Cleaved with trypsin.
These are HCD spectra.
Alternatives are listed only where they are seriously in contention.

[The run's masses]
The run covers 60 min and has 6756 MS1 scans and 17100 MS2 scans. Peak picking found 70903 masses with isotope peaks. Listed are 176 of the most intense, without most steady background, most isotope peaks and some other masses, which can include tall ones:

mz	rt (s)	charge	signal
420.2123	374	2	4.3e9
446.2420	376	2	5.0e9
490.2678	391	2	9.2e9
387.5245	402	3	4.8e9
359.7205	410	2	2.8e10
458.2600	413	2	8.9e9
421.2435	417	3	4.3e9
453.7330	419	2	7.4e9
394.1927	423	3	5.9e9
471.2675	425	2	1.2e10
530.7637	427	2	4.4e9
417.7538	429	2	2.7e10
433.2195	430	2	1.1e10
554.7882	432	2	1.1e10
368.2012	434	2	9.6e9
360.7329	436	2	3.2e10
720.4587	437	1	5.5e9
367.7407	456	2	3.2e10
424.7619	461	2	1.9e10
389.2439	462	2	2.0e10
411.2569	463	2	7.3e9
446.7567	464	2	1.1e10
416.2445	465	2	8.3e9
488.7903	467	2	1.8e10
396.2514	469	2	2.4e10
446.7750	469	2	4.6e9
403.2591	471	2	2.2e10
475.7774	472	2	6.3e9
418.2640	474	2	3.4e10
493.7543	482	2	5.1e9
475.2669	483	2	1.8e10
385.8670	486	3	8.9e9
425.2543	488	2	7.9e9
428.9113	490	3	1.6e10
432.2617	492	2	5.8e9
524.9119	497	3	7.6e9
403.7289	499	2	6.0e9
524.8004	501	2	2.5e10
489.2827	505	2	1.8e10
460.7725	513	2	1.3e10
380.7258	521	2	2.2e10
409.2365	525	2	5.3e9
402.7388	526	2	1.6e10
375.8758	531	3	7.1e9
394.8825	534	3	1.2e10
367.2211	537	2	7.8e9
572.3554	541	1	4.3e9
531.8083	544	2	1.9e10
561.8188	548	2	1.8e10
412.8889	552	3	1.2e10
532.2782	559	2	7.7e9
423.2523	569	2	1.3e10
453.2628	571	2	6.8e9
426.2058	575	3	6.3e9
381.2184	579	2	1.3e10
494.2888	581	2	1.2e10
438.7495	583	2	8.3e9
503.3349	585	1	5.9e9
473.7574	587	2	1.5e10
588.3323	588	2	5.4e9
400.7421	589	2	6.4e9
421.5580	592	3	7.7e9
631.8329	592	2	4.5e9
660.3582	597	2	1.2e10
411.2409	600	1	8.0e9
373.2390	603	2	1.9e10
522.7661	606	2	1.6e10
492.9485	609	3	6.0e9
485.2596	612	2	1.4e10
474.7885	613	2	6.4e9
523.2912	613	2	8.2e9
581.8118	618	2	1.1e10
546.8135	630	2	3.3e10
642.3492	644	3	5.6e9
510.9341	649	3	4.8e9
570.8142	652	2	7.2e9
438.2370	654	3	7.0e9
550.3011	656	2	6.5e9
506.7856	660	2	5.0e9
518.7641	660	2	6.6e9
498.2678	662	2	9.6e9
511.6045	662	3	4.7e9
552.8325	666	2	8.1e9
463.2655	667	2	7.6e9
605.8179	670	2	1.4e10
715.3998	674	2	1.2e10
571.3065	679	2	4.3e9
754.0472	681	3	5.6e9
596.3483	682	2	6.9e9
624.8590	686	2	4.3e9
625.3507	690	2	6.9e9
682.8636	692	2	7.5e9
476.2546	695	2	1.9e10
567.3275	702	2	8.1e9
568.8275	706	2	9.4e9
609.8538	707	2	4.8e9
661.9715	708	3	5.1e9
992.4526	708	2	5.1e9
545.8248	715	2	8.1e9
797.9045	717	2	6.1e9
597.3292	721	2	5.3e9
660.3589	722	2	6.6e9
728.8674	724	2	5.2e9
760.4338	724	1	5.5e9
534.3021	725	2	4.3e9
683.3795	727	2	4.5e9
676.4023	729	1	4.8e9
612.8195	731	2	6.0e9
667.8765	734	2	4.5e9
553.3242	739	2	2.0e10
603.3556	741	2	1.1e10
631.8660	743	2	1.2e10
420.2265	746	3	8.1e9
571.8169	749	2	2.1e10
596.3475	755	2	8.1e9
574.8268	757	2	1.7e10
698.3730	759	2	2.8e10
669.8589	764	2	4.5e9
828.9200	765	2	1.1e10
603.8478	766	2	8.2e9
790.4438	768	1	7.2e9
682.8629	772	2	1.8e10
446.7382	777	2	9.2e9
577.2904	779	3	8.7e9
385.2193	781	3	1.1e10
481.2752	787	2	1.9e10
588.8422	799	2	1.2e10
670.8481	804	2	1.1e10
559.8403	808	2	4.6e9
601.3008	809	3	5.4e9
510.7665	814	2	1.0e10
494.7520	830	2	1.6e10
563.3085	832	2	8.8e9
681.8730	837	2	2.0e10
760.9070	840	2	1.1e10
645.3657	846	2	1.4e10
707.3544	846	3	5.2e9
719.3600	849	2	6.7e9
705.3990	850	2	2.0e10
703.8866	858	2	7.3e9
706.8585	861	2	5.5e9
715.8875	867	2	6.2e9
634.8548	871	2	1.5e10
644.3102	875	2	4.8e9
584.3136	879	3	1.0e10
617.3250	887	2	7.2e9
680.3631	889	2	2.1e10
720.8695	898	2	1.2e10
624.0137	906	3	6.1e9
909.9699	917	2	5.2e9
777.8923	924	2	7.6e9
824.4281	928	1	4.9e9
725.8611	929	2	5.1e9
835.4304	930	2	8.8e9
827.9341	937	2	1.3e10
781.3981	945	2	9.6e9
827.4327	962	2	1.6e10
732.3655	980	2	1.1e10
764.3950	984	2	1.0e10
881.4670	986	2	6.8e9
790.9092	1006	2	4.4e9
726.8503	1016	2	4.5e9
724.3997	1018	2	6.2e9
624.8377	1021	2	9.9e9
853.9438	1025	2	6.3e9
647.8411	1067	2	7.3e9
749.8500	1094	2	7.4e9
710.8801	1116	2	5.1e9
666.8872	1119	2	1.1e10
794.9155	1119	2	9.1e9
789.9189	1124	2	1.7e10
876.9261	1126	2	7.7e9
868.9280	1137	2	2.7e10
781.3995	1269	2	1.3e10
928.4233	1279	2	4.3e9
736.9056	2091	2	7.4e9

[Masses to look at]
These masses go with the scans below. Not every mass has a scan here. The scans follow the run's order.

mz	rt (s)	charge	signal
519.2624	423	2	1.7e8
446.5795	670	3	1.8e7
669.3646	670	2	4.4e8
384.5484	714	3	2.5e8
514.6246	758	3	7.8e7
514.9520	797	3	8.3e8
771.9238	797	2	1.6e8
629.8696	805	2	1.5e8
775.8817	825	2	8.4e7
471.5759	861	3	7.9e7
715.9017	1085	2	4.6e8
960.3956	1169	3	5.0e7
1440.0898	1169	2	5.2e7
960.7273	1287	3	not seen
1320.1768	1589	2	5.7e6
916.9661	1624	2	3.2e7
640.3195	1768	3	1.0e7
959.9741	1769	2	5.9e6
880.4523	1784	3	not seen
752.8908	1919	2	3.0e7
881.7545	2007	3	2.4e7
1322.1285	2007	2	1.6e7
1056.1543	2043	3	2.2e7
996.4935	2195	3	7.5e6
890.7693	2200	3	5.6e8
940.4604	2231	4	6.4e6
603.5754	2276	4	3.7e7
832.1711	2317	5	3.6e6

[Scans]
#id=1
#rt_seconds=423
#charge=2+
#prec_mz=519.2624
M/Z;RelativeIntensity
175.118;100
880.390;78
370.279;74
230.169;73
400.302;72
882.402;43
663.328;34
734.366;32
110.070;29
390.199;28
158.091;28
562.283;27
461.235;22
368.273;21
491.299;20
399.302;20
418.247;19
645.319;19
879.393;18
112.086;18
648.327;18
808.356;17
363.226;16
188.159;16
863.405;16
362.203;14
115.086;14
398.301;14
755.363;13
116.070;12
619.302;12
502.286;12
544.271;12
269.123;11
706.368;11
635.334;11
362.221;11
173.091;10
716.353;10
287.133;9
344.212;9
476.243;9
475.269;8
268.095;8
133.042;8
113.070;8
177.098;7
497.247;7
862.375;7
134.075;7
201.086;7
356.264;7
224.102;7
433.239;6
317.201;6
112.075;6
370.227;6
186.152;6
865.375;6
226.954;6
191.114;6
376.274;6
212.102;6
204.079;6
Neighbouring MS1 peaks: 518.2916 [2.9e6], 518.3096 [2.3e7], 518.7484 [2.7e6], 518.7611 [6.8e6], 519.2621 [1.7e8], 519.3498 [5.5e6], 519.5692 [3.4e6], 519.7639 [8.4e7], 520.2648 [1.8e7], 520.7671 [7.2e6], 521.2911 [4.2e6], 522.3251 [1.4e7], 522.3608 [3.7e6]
Best hit: (+229.16)-C(+57.02)ATTAER - confident, 99%
Assignments:
112.086,immonium R-NH3
133.042,immonium C(cam)
158.091,y1-NH3
175.118,y1
230.169,cleaved tag
287.133,y2-NH3
362.203,a1
390.199,b1
433.239,a2
461.235,b2
476.243,y4
544.271,b3-H2O
562.283,b3
635.334,a4
645.319,b4-H2O
648.327,y6
663.328,b4
706.368,a5
716.353,b5-H2O
734.366,b5
863.405,b6

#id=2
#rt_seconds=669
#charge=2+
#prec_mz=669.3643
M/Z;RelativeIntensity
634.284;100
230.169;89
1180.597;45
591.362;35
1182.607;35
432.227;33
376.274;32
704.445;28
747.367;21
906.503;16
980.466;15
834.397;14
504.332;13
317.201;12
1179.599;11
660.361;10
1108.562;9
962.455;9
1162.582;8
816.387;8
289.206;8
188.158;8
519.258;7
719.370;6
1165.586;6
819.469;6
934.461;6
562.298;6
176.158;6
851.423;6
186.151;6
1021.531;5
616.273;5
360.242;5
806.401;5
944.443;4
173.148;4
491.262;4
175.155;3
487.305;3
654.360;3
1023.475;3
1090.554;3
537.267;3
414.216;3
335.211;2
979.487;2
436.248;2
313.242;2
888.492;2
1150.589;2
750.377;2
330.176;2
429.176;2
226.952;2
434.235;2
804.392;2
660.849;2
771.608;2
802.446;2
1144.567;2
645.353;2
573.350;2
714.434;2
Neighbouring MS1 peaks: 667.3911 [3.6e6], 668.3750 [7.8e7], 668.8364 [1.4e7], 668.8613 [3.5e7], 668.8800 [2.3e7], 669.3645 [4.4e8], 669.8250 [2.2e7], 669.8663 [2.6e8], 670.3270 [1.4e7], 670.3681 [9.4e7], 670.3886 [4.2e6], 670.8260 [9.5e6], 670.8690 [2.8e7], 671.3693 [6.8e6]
Best hit: (+229.16)-SDSDISQK(+229.16) - confident, 99%
Assignments:
230.169,cleaved tag
289.206,a1
317.201,b1
376.274,y1
414.216,b2-H2O
432.227,b2
487.305,y2-NH3
491.262,a3
504.332,y2
519.258,b3
573.350,y3-H2O
591.362,y3
616.273,b4-H2O
634.284,b4
660.361,parent-H2O++
660.849,parent-NH3++
704.445,y4
719.370,a5
747.367,b5
802.446,y5-NH3
806.401,a6
816.387,b6-H2O
819.469,y5
834.397,b6
888.492,y6-H2O
906.503,y6
934.461,a7
944.443,b7-H2O
962.455,b7
1021.531,y7

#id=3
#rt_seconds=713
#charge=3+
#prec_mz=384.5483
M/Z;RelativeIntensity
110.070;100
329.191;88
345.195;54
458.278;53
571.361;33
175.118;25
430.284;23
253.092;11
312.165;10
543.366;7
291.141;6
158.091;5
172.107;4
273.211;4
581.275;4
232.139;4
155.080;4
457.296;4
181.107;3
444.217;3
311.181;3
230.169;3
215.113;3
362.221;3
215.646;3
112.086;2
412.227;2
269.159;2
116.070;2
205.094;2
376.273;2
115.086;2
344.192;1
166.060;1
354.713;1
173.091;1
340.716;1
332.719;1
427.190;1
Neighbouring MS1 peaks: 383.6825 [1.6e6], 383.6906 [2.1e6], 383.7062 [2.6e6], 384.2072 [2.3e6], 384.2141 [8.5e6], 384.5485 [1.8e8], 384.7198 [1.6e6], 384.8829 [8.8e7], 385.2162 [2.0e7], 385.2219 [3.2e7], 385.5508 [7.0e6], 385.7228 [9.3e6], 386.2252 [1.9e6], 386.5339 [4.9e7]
Best hit: (+229.16)-DIIHDPGR - confident, 99%
Assignments:
110.070,immonium H
112.086,immonium R-NH3
155.080,int(PG)
158.091,y1-NH3
175.118,y1
215.113,y2-NH3
230.169,cleaved tag
232.139,y2
253.092,int(HD)
291.141,y5++
311.181,y3-H2O
312.165,y3-NH3
329.191,y3
345.195,b1
354.713,b4++
412.227,b5++
427.190,y4-NH3
430.284,a2
444.217,y4
458.278,b2
543.366,a3
571.361,b3
581.275,y5

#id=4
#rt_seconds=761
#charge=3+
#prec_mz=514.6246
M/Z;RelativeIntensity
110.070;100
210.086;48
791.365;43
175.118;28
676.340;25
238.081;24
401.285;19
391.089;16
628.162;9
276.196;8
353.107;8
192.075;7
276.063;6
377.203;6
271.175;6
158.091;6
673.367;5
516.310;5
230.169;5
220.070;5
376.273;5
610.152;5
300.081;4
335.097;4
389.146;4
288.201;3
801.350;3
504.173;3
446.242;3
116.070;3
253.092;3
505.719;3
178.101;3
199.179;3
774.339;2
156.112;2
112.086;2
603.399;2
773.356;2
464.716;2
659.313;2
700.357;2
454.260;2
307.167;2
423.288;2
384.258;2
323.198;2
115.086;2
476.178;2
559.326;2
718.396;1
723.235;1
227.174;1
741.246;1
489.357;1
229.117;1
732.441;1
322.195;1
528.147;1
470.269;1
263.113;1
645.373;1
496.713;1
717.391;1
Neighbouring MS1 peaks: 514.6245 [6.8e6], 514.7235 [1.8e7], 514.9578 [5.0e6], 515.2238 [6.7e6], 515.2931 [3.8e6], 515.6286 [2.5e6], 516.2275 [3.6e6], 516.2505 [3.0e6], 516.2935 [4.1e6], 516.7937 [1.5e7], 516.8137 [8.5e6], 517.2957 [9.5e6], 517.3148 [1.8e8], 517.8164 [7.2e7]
Best hit: (+229.16)-TDLNHENLK(+229.16) - confident, 99%
Assignments:
110.070,immonium H
230.169,cleaved tag
376.273,y1
446.242,b2
489.357,y2
559.326,b3
603.399,y3
645.373,a4
673.367,b4
732.441,y4

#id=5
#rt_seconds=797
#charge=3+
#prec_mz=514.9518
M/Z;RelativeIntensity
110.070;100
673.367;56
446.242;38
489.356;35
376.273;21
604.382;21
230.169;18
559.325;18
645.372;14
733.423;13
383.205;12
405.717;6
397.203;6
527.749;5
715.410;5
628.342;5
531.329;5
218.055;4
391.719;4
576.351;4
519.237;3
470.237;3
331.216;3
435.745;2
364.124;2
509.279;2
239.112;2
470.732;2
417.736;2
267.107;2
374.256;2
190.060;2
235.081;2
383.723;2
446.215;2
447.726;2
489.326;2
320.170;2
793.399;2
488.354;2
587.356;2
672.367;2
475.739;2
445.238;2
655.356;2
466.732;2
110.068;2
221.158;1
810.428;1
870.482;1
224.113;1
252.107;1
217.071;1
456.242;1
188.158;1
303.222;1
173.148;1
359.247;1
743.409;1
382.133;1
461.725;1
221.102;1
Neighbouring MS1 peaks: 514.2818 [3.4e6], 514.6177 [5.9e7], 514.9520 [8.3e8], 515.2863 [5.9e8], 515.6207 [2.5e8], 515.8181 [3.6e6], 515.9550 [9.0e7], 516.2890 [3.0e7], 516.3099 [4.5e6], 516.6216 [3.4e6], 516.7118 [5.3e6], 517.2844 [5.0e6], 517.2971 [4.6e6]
Relative to scan 4, the neutral mass is about 0.98 Da heavier. Shared peaks include scan 4's b2, b3, b4, y1 and y2. Moved by the same mass: that scan's y3 to 604.382, y4 to 733.423.
Best hit: (+229.16)-TDLNHEN(+0.98)LK(+229.16) - confident, 99%
Assignments:
110.070,immonium H
224.113,int(NH-CO)
230.169,cleaved tag
239.112,int(HE-CO)
252.107,int(NH)
267.107,int(HE)
303.222,a1
331.216,b1
359.247,y1-NH3
364.124,int(HEN(+0.98)-H2O)
376.273,y1
382.133,int(HEN(+0.98))
397.203,b5-NH3++
405.717,b5++
435.745,y5++
446.242,b2
461.725,b6-NH3++
470.237,b6++
489.356,y2
509.279,parent-NH3+++
519.237,b7-NH3++
527.749,b7++
531.329,a3
559.325,b3
587.356,y3-NH3
604.382,y3
645.372,a4
655.356,b4-H2O
673.367,b4
715.410,y4-H2O
733.423,y4
793.399,b5-NH3
810.428,b5
870.482,y5

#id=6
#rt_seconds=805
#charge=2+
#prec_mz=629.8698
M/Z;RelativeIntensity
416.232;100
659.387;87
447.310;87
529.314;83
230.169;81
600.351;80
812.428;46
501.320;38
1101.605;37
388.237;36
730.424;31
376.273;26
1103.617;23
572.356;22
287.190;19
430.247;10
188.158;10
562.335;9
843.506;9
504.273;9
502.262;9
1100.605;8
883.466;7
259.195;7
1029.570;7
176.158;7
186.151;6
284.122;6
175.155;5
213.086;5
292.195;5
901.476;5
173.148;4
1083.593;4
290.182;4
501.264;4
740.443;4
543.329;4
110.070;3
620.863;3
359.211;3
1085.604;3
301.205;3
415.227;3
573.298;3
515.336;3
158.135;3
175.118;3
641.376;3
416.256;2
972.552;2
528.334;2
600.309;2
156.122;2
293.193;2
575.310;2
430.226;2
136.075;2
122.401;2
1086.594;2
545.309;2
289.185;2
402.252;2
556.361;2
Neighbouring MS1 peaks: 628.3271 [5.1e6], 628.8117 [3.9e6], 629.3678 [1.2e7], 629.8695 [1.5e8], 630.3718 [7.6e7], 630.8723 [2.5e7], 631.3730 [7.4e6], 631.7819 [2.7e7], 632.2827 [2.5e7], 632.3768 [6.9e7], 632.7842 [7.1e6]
Best hit: (+229.16)-GELAPDAK(+229.16) - confident, 99%
Assignments:
213.086,int(PD)
230.169,cleaved tag
259.195,a1
284.122,int(APD)
287.190,b1
376.273,y1
388.237,a2
416.232,b2
447.310,y2
501.320,a3
529.314,b3
545.309,y3-NH3
562.335,y3
572.356,a4
600.351,b4
620.863,parent-H2O++
641.376,y4-H2O
659.387,y4
730.424,y5
812.428,b6
843.506,y6
883.466,b7
972.552,y7

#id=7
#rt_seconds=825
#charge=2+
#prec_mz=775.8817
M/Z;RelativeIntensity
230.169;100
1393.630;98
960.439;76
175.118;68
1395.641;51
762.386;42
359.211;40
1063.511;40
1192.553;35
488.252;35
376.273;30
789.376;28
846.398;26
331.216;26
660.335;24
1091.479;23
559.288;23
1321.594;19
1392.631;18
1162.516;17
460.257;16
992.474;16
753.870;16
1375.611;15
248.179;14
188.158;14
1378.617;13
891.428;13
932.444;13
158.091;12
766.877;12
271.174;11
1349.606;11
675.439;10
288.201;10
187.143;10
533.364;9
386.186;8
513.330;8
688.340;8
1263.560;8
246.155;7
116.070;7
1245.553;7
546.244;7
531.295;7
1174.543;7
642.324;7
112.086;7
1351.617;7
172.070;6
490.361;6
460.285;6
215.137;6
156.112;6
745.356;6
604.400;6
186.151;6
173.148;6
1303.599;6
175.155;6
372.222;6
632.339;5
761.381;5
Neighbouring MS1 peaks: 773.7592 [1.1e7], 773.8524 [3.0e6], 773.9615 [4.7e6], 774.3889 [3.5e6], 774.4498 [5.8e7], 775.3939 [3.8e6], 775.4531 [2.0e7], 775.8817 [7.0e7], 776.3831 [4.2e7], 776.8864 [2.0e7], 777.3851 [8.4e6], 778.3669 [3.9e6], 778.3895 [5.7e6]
Best hit: (+229.16)-EEATEGNMATLR - confident, 99%
Assignments:
112.086,immonium R-NH3
158.091,y1-NH3
172.070,int(GN)
175.118,y1
187.143,int(TL-CO)
215.137,int(TL)
230.169,cleaved tag
271.174,y2-NH3
288.201,y2
331.216,a1
359.211,b1
372.222,y3-NH3
460.257,a2
460.285,y4
488.252,b2
531.295,a3
559.288,b3
632.339,a4
642.324,b4-H2O
660.335,b4
688.340,y6-NH3
745.356,y7-NH3
761.381,a5
762.386,y7
766.877,parent-H2O++
789.376,b5
846.398,b6
891.428,y8
932.444,a7
960.439,b7
992.474,y9
1063.511,y10
1091.479,b8
1162.516,b9
1174.543,y11-H2O
1192.553,y11
1245.553,b10-H2O
1263.560,b10

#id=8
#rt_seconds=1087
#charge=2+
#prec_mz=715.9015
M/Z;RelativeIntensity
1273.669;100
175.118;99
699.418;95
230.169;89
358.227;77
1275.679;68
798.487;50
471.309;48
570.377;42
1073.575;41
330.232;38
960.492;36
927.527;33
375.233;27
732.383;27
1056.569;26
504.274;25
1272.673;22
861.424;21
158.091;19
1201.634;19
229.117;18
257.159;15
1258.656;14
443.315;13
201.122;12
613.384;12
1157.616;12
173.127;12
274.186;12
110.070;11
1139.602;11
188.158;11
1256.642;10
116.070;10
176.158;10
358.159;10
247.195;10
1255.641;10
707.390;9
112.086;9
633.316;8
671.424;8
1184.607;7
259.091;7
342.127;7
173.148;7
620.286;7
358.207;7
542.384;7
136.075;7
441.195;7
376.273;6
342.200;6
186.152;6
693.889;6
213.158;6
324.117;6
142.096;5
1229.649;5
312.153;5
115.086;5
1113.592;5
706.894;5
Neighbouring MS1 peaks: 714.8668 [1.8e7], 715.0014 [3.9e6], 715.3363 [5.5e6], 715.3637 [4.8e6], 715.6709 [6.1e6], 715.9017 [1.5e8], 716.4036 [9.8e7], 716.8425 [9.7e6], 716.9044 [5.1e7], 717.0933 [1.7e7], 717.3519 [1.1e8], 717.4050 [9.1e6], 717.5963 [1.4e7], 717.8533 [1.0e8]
Best hit: (+229.16)-QLVEVEETVR - confident, 99%
Assignments:
112.086,immonium R-NH3
158.091,y1-NH3
173.127,int(TV-CO)
175.118,y1
201.122,int(TV)
213.158,int(LV)
229.117,int(VE)
230.169,cleaved tag
257.159,y2-NH3
259.091,int(EE)
274.186,y2
330.232,a1
342.200,int(LVE)
358.159,int(EVE)
358.207,y3-NH3
358.227,b1
375.233,y3
443.315,a2
471.309,b2
504.274,y4
542.384,a3
570.377,b3
633.316,y5
671.424,a4
699.418,b4
706.894,parent-H2O++
707.390,parent-NH3++
732.383,y6
798.487,b5
861.424,y7
927.527,b6
960.492,y8
1056.569,b7
1073.575,y9
1139.602,b8-H2O
1157.616,b8

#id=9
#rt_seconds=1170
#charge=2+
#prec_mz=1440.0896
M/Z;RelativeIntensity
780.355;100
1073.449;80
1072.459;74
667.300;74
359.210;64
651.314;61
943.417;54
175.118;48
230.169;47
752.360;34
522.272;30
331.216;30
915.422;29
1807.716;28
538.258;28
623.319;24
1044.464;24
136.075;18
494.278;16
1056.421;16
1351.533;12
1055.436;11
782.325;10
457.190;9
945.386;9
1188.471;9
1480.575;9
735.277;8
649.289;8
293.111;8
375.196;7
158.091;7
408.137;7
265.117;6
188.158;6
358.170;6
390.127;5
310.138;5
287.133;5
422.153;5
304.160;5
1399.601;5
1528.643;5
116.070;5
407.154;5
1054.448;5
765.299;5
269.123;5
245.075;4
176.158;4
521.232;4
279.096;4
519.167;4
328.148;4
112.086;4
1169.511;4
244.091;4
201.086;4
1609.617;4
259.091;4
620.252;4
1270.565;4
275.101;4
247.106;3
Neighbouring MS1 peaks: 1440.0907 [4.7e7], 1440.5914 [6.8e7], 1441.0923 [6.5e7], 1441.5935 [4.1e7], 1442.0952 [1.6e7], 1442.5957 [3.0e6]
Best hit: (+229.16)-EYEEYEPTEEYDQYDEYAER - confident, 99%
Assignments:
112.086,immonium R-NH3
136.075,immonium Y
158.091,y1-NH3
175.118,y1
201.086,int(AE)
230.169,cleaved tag
244.091,int(DQ)
245.075,int(DE)
259.091,int(EE)
265.117,int(YE-CO)
275.101,int(YE-H2O)
279.096,int(YD)
287.133,y2-NH3
293.111,int(YE)
304.160,y2
310.138,int(EPT-H2O)
328.148,int(EPT)
331.216,a1
358.170,y3-NH3
359.210,b1
375.196,y3
390.127,int(EYD-H2O)
407.154,int(YDQ)
408.137,int(EYD)
422.153,int(YEE)
457.190,int(EPTE)
494.278,a2
521.232,y4-NH3
522.272,b2
538.258,y4
620.252,int(PTEEY)
623.319,a3
649.289,y5-H2O
651.314,b3
667.300,y5
735.277,int(PTEEYD)
752.360,a4
765.299,y6-NH3
780.355,b4
782.325,y6
915.422,a5
943.417,b5
945.386,y7
1044.464,a6
1054.448,b6-H2O
1055.436,y8-H2O
1056.421,y8-NH3
1072.459,b6
1073.449,y8
1169.511,b7
1188.471,y9
1270.565,b8
1351.533,y10
1399.601,b9
1480.575,y11
1528.643,b10
1609.617,y12
1807.716,y14

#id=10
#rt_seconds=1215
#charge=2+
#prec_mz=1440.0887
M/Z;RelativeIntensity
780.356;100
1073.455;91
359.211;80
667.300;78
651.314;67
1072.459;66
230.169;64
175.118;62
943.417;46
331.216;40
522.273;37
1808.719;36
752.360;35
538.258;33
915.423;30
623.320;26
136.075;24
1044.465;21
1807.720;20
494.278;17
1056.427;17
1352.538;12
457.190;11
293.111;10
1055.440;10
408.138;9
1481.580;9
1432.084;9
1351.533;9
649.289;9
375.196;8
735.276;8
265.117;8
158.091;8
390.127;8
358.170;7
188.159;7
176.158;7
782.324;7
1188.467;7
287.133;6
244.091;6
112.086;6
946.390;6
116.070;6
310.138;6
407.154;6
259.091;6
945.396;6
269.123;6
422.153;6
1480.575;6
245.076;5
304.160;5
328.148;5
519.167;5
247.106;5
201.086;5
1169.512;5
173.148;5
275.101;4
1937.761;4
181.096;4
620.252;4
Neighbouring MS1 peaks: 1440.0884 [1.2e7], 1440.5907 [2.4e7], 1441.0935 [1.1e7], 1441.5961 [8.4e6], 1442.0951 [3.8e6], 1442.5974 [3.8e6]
Same precursor as scan 9. Recurring here: that scan's y5, y6, y7, y8, y9, y10, y11 and y14.
Best hit: (+229.16)-EYEEYEPTEEYDQYDEYAER - confident, 99%
Assignments:
112.086,immonium R-NH3
136.075,immonium Y
158.091,y1-NH3
175.118,y1
201.086,int(AE)
230.169,cleaved tag
244.091,int(DQ)
245.076,int(DE)
259.091,int(EE)
265.117,int(YE-CO)
275.101,int(YE-H2O)
287.133,y2-NH3
293.111,int(YE)
304.160,y2
310.138,int(EPT-H2O)
328.148,int(EPT)
331.216,a1
358.170,y3-NH3
359.211,b1
375.196,y3
390.127,int(EYD-H2O)
407.154,int(YDQ)
408.138,int(EYD)
422.153,int(YEE)
457.190,int(EPTE)
494.278,a2
522.273,b2
538.258,y4
620.252,int(PTEEY)
623.320,a3
649.289,y5-H2O
651.314,b3
667.300,y5
735.276,int(PTEEYD)
752.360,a4
780.356,b4
782.324,y6
915.423,a5
943.417,b5
945.396,y7
1044.465,a6
1055.440,y8-H2O
1056.427,y8-NH3
1072.459,b6
1073.455,y8
1169.512,b7
1188.467,y9
1351.533,y10
1352.538,y10 isotope
1480.575,y11
1481.580,y11 isotope
1807.720,y14
1808.719,y14 isotope

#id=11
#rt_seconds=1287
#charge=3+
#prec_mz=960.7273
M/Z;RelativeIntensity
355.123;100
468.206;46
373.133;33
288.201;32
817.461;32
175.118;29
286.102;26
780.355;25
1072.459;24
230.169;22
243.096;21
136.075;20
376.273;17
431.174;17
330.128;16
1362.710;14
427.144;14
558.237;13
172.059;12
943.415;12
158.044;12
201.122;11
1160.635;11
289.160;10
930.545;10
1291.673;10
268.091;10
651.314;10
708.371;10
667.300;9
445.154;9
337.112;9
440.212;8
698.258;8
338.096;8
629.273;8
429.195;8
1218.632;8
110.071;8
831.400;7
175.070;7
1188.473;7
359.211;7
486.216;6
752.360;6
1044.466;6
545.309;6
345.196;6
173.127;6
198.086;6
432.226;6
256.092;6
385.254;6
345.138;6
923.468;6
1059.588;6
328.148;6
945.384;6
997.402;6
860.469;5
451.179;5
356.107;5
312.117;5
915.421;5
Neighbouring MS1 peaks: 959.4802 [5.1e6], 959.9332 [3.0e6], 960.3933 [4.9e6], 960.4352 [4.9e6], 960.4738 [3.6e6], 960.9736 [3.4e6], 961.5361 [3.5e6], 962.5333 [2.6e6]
Best hit: (+229.16)-EYEEYEPTEEYDQYDEYAER via the M+1 peak - fairly confident, 90%
Assignments:
136.075,immonium Y
175.118,y1
230.169,cleaved tag
359.211,b1
651.314,b3
667.300,y5
752.360,a4
780.355,b4
915.421,a5
943.415,b5
945.384,y7
1044.466,a6
1072.459,b6
1188.473,y9

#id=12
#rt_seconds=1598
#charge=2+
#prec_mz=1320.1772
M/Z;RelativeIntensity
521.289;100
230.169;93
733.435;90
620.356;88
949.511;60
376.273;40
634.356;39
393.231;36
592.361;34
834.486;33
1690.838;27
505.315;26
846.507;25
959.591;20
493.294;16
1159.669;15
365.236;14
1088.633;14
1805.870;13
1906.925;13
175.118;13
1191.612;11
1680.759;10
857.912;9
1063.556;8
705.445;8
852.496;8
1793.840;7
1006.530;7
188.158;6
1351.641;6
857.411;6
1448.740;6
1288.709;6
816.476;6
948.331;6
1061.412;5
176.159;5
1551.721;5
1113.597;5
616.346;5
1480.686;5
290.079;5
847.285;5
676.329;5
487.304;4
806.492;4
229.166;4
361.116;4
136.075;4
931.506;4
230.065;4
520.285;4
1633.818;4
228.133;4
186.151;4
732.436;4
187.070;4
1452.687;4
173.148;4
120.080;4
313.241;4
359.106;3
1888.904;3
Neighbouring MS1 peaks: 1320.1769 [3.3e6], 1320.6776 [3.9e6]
Best hit: (+229.16)-YQVITN(+0.98)GGQC(+57.02)EAELIVEEK(+229.16) - confident, 99%
Assignments:
136.075,immonium Y
228.133,int(QV)
230.169,cleaved tag
290.079,int(C(+57.02)E)
361.116,int(C(+57.02)EA)
365.236,a1
376.273,y1
393.231,b1
487.304,y2-H2O
493.294,a2
505.315,y2
521.289,b2
592.361,a3
616.346,y3-H2O
620.356,b3
634.356,y3
705.445,a4
733.435,b4
806.492,a5
816.476,b5-H2O
834.486,b5
846.507,y5
931.506,b6-H2O
949.511,b6
959.591,y6
1006.530,b7
1063.556,b8
1088.633,y7
1159.669,y8
1191.612,b9
1288.709,y9
1351.641,b10
1448.740,y10
1452.687,a11
1480.686,b11
1551.721,b12
1633.818,y12
1680.759,b13
1690.838,y13
1793.840,b14
1805.870,y14
1888.904,b15-H2O
1906.925,b15

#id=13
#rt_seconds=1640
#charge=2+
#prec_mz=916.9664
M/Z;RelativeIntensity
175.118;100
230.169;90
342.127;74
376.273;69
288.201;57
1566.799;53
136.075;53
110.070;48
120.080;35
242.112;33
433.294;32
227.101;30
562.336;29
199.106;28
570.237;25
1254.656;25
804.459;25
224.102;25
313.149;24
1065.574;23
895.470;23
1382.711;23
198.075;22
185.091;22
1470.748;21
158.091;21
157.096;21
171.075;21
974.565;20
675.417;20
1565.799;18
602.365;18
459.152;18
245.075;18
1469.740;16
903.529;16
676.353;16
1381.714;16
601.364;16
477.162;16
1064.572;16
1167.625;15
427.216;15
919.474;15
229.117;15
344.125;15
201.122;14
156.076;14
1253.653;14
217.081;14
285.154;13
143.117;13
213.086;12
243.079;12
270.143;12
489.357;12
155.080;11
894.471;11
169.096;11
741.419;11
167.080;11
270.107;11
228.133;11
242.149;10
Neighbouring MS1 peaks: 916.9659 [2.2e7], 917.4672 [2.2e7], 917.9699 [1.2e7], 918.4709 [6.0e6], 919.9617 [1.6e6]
Best hit: no peptide assigned

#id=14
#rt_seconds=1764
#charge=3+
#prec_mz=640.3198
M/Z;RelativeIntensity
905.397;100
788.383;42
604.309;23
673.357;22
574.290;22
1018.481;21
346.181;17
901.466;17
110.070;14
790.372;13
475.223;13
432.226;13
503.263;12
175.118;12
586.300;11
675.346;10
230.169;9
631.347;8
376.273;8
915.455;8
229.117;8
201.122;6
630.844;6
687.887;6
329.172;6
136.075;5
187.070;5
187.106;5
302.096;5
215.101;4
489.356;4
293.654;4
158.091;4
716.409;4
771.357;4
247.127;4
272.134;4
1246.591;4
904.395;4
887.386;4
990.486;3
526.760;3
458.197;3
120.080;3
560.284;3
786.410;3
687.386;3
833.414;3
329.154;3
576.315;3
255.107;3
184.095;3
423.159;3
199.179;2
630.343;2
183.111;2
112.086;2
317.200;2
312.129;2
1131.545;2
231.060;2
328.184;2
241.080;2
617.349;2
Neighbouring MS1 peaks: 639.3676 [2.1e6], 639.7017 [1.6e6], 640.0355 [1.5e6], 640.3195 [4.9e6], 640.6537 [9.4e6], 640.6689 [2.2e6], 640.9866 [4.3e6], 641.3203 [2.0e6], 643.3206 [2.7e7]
Best hit: (+229.16)-SDATADDLIDVVEGNR - confident, 99%
Assignments:
112.086,immonium R-NH3
158.091,y1-NH3
175.118,y1
187.070,int(DA)
187.106,int(DV-CO)
201.122,int(DL-CO)
215.101,int(DV)
229.117,int(DL)
230.169,cleaved tag
231.060,int(DD)
272.134,y2-NH3
302.096,int(ADD)
317.200,b1
328.184,int(IDV)
329.154,y3-NH3
346.181,y3
432.226,b2
458.197,y4-NH3
475.223,y4
503.263,b3
574.290,y5
576.315,a4
586.300,b4-H2O
604.309,b4
673.357,y6
675.346,b5
771.357,y7-NH3
788.383,y7
790.372,b6
887.386,b7-H2O
901.466,y8
905.397,b7
990.486,a8
1018.481,b8
1246.591,b10

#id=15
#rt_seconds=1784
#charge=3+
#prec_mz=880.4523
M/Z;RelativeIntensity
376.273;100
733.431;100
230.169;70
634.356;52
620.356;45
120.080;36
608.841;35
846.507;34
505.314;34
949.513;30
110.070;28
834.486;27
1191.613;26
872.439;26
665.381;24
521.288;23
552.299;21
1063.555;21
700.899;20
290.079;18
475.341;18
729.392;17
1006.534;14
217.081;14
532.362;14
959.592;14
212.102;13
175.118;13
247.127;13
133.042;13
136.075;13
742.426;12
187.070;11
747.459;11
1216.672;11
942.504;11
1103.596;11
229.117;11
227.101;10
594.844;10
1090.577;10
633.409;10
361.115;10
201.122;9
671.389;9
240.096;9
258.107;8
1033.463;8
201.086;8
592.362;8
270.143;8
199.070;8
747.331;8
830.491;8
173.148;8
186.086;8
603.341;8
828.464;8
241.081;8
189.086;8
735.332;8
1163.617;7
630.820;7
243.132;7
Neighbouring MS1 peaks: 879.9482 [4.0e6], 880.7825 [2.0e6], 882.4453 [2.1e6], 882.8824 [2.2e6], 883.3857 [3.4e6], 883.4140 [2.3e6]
Same neutral mass as scan 12, at another charge, but 3 min later. Shared peaks include that scan's b7, b8, b9, y1, y2, y3, y5 and y6.
Best hit: (+229.16)-YQVITN(+0.98)GGQC(+57.02)EAELIVEEK(+229.16) - confident, 99%
Assignments:
133.042,immonium C(cam)
136.075,immonium Y
186.086,int(GQ)
189.086,int(TN(+0.98)-CO)
199.070,int(TN(+0.98)-H2O)
201.086,int(EA)
201.122,int(VE-CO)
217.081,int(TN(+0.98))
229.117,int(VE)
230.169,cleaved tag
243.132,int(EL)
290.079,int(C(+57.02)E)
361.115,int(C(+57.02)EA)
376.273,y1
505.314,y2
521.288,b2
592.362,a3
620.356,b3
634.356,y3
834.486,b5
846.507,y5
949.513,b6
959.592,y6
1006.534,b7
1063.555,b8
1163.617,a9
1191.613,b9

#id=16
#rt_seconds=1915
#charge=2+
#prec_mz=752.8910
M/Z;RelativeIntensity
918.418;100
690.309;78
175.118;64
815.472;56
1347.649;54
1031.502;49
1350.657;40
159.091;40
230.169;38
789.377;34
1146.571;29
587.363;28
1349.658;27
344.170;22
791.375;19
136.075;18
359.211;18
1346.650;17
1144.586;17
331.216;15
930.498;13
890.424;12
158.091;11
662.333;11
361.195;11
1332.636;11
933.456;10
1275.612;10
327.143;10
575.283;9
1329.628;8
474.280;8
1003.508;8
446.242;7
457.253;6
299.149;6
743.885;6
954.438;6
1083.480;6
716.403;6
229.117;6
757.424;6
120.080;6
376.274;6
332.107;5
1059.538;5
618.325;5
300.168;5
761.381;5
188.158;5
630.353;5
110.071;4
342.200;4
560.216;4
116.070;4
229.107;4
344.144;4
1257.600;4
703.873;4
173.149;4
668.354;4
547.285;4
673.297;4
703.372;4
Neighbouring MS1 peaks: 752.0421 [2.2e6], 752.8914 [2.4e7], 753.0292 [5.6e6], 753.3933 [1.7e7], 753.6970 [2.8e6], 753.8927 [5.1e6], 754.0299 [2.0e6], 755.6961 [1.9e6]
Best hit: (+229.16)-ESEDVELLWR - confident, 99%
Assignments:
158.091,y1-NH3
159.091,immonium W
175.118,y1
229.117,int(VE)
230.169,cleaved tag
300.168,int(LW)
331.216,a1
332.107,int(SED)
342.200,int(VEL)
344.144,int(EDV)
344.170,y2-NH3
359.211,b1
361.195,y2
446.242,b2
457.253,y3-NH3
474.280,y3
547.285,a3
575.283,b3
587.363,y4
690.309,b4
716.403,y5
743.885,parent-H2O++
761.381,a5
789.377,b5
815.472,y6
890.424,a6
918.418,b6
930.498,y7
1003.508,a7
1031.502,b7
1059.538,y8
1144.586,b8
1146.571,y9

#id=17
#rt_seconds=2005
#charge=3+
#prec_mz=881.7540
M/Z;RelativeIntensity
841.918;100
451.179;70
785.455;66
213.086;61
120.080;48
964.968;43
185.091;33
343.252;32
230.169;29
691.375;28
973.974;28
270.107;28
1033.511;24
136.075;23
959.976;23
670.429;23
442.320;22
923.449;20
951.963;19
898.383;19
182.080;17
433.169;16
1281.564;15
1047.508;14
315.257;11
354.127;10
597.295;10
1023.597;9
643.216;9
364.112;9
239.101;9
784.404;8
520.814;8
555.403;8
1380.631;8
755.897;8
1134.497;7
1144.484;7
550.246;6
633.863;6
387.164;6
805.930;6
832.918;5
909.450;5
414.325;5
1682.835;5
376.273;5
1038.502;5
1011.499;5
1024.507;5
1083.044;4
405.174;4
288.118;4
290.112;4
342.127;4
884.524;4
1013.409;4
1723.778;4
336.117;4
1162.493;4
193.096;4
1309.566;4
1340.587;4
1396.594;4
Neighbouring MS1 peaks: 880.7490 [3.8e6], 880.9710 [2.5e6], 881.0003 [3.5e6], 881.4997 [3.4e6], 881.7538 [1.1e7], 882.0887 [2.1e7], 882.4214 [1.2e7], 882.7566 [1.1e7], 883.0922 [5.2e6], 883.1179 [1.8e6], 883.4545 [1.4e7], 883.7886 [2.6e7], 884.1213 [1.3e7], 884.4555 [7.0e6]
Best hit: (+229.16)-LVIDDVRPEDEGDYTFVPDGY - confident, 99%
Assignments:
120.080,immonium F
136.075,immonium Y
182.080,y1
185.091,int(PD-CO)
213.086,int(PD)
230.169,cleaved tag
239.101,y2
270.107,int(PDG)
315.257,a1
336.117,y3-H2O
342.127,int(PED)
343.252,b1
354.127,y3
414.325,a2
433.169,y4-H2O
442.320,b2
451.179,y4
520.814,b7++
550.246,y5
555.403,b3
633.863,b9++
643.216,int(PEDEGD)
670.429,b4
691.375,b10++
755.897,b11++
784.404,b12++
785.455,b5
832.918,b13-H2O++
841.918,b13++
884.524,b6
923.449,b14++
964.968,b15-H2O++
973.974,b15++
1023.597,b7-NH3
1038.502,b16-H2O++
1047.508,b16++
1682.835,b13

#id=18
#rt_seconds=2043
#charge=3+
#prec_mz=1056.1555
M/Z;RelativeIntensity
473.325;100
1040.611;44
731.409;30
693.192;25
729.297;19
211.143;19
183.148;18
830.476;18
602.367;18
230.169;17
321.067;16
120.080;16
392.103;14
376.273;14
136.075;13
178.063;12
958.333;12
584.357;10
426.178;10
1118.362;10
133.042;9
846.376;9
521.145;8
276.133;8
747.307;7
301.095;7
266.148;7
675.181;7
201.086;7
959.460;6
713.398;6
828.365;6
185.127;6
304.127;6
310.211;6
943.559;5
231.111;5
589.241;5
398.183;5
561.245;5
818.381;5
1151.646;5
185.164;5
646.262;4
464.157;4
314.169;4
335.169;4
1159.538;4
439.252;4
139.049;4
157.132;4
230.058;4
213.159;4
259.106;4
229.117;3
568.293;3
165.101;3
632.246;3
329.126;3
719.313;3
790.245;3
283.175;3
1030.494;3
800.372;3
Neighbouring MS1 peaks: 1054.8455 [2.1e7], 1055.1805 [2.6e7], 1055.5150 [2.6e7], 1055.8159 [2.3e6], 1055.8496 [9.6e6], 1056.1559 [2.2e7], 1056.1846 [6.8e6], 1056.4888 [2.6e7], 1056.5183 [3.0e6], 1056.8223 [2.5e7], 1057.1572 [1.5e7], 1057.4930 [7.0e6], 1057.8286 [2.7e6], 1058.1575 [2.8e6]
Best hit: C(+57.02)C(+57.02)AEGDPPAC(+57.02)YGTVLAEFQPLVEEPK(+229.16) - confident, 99%
Assignments:
120.080,immonium F
133.042,a1
136.075,immonium Y
157.132,int(LA-CO)
183.148,int(PL-CO)
185.127,int(LA)
185.164,int(VL-CO)
201.086,int(AE)
211.143,int(PL)
213.159,int(VL)
229.117,int(VE)
230.169,cleaved tag
266.148,int(PPA)
276.133,int(FQ)
310.211,int(PLV)
314.169,int(LAE)
321.067,b2
329.126,int(PAC(+57.02))
376.273,y1
392.103,b3
426.178,int(PPAC(+57.02))
439.252,int(PLVE)
473.325,y2
521.145,b4
568.293,int(PLVEE)
584.357,y3-H2O
589.241,int(PPAC(+57.02)Y)
602.367,y3
646.262,int(PPAC(+57.02)YG)
675.181,b6-H2O
693.192,b6
713.398,y4-H2O
731.409,y4
790.245,b7
830.476,y5
943.559,y6
958.333,b9
1040.611,y7
1118.362,b10
1151.646,y8-NH3

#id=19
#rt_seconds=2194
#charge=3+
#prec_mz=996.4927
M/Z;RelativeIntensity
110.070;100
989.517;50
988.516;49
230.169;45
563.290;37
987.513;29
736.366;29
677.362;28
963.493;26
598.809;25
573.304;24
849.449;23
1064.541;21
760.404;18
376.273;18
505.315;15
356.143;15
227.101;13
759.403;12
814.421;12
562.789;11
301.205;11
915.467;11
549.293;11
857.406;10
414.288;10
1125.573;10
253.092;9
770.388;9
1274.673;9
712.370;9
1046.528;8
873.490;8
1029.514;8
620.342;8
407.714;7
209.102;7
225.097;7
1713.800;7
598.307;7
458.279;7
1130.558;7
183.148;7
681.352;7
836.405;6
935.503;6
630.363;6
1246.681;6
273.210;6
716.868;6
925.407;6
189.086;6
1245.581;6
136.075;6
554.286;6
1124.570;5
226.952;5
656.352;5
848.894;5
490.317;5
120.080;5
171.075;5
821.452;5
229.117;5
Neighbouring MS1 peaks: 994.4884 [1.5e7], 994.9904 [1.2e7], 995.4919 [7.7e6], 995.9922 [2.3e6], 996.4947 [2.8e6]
Best hit: (+229.16)-LDDYLNTPLPEEIDTNTHGDEK(+229.16) - confident, 99%
Assignments:
110.070,immonium H
136.075,immonium Y
227.101,int(PE)
229.117,int(ID)
230.169,cleaved tag
356.143,int(PEE)
376.273,y1
407.714,y5++
458.279,b2
505.315,y2
573.304,b3
620.342,y3
677.362,y4
736.366,b4
814.421,y5
821.452,a5
848.894,y13-NH3++
849.449,b5
857.406,y13++
915.467,y6
935.503,a6
963.493,b6
1029.514,y7
1046.528,b7-H2O
1064.541,b7
1130.558,y8
1245.581,y9
1246.681,a9
1274.673,b9
1713.800,y13

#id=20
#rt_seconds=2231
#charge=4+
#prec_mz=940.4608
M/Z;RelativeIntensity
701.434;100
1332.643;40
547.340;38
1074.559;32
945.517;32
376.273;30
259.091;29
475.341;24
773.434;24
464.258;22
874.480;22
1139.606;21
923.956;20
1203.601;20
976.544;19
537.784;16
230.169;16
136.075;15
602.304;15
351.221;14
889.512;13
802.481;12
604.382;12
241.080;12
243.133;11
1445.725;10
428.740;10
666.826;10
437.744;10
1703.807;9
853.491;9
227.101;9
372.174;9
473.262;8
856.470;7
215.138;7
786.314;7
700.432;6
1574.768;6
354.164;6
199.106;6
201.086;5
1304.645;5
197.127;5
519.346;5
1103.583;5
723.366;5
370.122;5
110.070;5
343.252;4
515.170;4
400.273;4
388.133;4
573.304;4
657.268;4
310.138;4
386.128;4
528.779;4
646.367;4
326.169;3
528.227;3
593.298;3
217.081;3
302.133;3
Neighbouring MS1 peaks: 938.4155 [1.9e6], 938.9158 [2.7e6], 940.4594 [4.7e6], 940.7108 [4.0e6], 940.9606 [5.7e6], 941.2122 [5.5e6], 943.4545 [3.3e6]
Best hit: (+229.16)-IGFPETAEEELEEIASENSDSIYSSTPEVK(+229.16) - confident, 99%
Assignments:
136.075,immonium Y
199.106,int(TP)
201.086,int(AE)
215.138,int(EL-CO)
217.081,int(SE)
227.101,int(PE)
230.169,cleaved tag
241.080,int(EE-H2O)
243.133,int(EL)
259.091,int(EE)
302.133,int(ETA)
326.169,int(PEV)
343.252,b1
351.221,y4++
354.164,int(EEL-H2O)
370.122,int(EEE-H2O)
372.174,int(EEL)
376.273,y1
388.133,int(EEE)
400.273,b2
475.341,y2
519.346,a3
528.227,int(PETAE)
547.340,b3
604.382,y3
657.268,int(PETAEE)
701.434,y4
773.434,b5
802.481,y5
856.470,b6-H2O
874.480,b6
889.512,y6
945.517,b7
976.544,y7
1074.559,b8
1139.606,y8
1203.601,b9
1304.645,a10
1332.643,b10
1445.725,b11
1574.768,b12
1703.807,b13

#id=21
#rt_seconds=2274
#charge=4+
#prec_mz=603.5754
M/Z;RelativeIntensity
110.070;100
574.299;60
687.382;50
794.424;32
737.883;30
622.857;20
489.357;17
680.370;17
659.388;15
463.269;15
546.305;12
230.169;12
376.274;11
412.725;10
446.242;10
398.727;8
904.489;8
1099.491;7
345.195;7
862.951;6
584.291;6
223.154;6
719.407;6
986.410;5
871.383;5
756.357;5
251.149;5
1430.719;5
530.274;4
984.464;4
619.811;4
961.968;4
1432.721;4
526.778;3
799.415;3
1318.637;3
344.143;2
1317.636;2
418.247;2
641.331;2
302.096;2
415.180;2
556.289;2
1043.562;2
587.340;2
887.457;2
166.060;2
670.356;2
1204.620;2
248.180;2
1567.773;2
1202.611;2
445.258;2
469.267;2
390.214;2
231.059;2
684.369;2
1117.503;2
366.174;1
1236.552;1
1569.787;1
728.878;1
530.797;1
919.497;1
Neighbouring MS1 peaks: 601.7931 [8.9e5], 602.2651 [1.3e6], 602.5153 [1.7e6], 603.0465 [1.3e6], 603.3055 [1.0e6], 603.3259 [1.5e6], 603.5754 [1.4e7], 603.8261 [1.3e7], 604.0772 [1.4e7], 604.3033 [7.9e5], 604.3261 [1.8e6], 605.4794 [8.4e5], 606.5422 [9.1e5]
Best hit: (+229.16)-DTQLHLDDALRGQDDLK(+229.16) - tentative, 50%; alternatively (+229.16)-DTQLHLDDAIRGQDDLK(+229.16) - tentative, 50%
Assignments (top candidate):
110.070,immonium H
223.154,int(LH-CO)
230.169,cleaved tag
231.059,int(DD)
251.149,int(LH)
302.096,int(DDA)
344.143,int(LDD)
345.195,b1
366.174,int(HLD)
376.274,y1
412.725,b5++
415.180,int(LDDA)
418.247,a2
446.242,b2
469.267,b6++
489.357,y2
526.778,b7++
530.797,y7++
546.305,a3
556.289,b3-H2O
574.299,b3
584.291,b8++
587.340,y8++
619.811,b9++
622.857,y9++
659.388,a4
670.356,b4-NH3
680.370,y10++
687.382,b4
719.407,y4
728.878,y11-H2O++
737.883,y11++
794.424,y12++
862.951,y13++
887.457,y6-NH3
904.489,y6
919.497,y14++
961.968,b15++
1043.562,y7-NH3

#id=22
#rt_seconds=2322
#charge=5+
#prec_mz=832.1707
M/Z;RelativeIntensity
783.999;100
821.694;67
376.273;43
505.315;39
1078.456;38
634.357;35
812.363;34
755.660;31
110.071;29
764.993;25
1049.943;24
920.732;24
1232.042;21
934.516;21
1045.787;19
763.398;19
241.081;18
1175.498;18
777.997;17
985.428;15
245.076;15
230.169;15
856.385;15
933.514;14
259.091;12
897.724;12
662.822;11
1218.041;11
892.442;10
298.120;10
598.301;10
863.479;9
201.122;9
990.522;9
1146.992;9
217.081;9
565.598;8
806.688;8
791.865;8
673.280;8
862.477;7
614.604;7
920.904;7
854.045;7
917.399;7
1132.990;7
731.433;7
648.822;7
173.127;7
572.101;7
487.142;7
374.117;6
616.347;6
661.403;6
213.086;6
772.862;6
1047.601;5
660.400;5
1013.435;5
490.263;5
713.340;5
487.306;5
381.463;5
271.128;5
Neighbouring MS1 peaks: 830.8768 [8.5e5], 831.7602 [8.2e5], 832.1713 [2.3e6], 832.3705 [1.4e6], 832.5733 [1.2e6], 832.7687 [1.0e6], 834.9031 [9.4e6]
Best hit: (+229.16)-QRQEAHSEEEEEEEEGHGLPMSLEDEEEEEK(+229.16) via the M+1 peak - confident, 99%
Assignments:
110.071,immonium H
173.127,int(SL-CO)
201.122,int(SL)
217.081,int(SE)
230.169,cleaved tag
241.081,int(EE-H2O)
245.076,int(ED)
259.091,int(EE)
374.117,int(EDE)
376.273,y1
487.306,y2-H2O
490.263,b6++
505.315,y2
598.301,b8++
616.347,y3-H2O
634.357,y3
662.822,b9++
673.280,int(PMSLED)
763.398,y4
764.993,b17+++
783.999,b18+++
791.865,b11++
821.694,b19+++
854.045,b20+++
856.385,b12++
892.442,y5
897.724,b21+++
920.904,b13++
985.428,b14++
1045.787,b25+++
1049.943,b15++
1078.456,b16++
1146.992,b17++
1175.498,b18++
1232.042,b19++

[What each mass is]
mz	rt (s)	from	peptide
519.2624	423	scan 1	(+229.16)-C(+57.02)ATTAER
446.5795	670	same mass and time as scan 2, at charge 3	(+229.16)-SDSDISQK(+229.16)
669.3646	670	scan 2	(+229.16)-SDSDISQK(+229.16)
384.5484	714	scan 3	(+229.16)-DIIHDPGR
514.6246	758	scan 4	(+229.16)-TDLNHENLK(+229.16)
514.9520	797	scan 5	(+229.16)-TDLNHEN(+0.98)LK(+229.16)
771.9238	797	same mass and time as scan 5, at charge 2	(+229.16)-TDLNHEN(+0.98)LK(+229.16)
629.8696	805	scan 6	(+229.16)-GELAPDAK(+229.16)
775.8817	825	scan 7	(+229.16)-EEATEGNMATLR
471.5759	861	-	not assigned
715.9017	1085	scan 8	(+229.16)-QLVEVEETVR
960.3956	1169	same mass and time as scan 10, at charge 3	(+229.16)-EYEEYEPTEEYDQYDEYAER
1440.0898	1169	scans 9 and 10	(+229.16)-EYEEYEPTEEYDQYDEYAER
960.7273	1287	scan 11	(+229.16)-EYEEYEPTEEYDQYDEYAER via the M+1 peak
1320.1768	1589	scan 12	(+229.16)-YQVITN(+0.98)GGQC(+57.02)EAELIVEEK(+229.16)
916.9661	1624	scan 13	not assigned
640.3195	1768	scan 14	(+229.16)-SDATADDLIDVVEGNR
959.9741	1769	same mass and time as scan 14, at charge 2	(+229.16)-SDATADDLIDVVEGNR
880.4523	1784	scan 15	(+229.16)-YQVITN(+0.98)GGQC(+57.02)EAELIVEEK(+229.16)
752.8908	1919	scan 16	(+229.16)-ESEDVELLWR
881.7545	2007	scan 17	(+229.16)-LVIDDVRPEDEGDYTFVPDGY
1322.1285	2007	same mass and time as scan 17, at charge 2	(+229.16)-LVIDDVRPEDEGDYTFVPDGY
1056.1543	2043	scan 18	C(+57.02)C(+57.02)AEGDPPAC(+57.02)YGTVLAEFQPLVEEPK(+229.16)
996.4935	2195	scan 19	(+229.16)-LDDYLNTPLPEEIDTNTHGDEK(+229.16)
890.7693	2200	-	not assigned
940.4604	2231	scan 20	(+229.16)-IGFPETAEEELEEIASENSDSIYSSTPEVK(+229.16)
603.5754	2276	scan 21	(+229.16)-DTQLHLDDALRGQDDLK(+229.16) (I or L uncertain)
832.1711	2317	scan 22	(+229.16)-QRQEAHSEEEEEEEEGHGLPMSLEDEEEEEK(+229.16) via the M+1 peak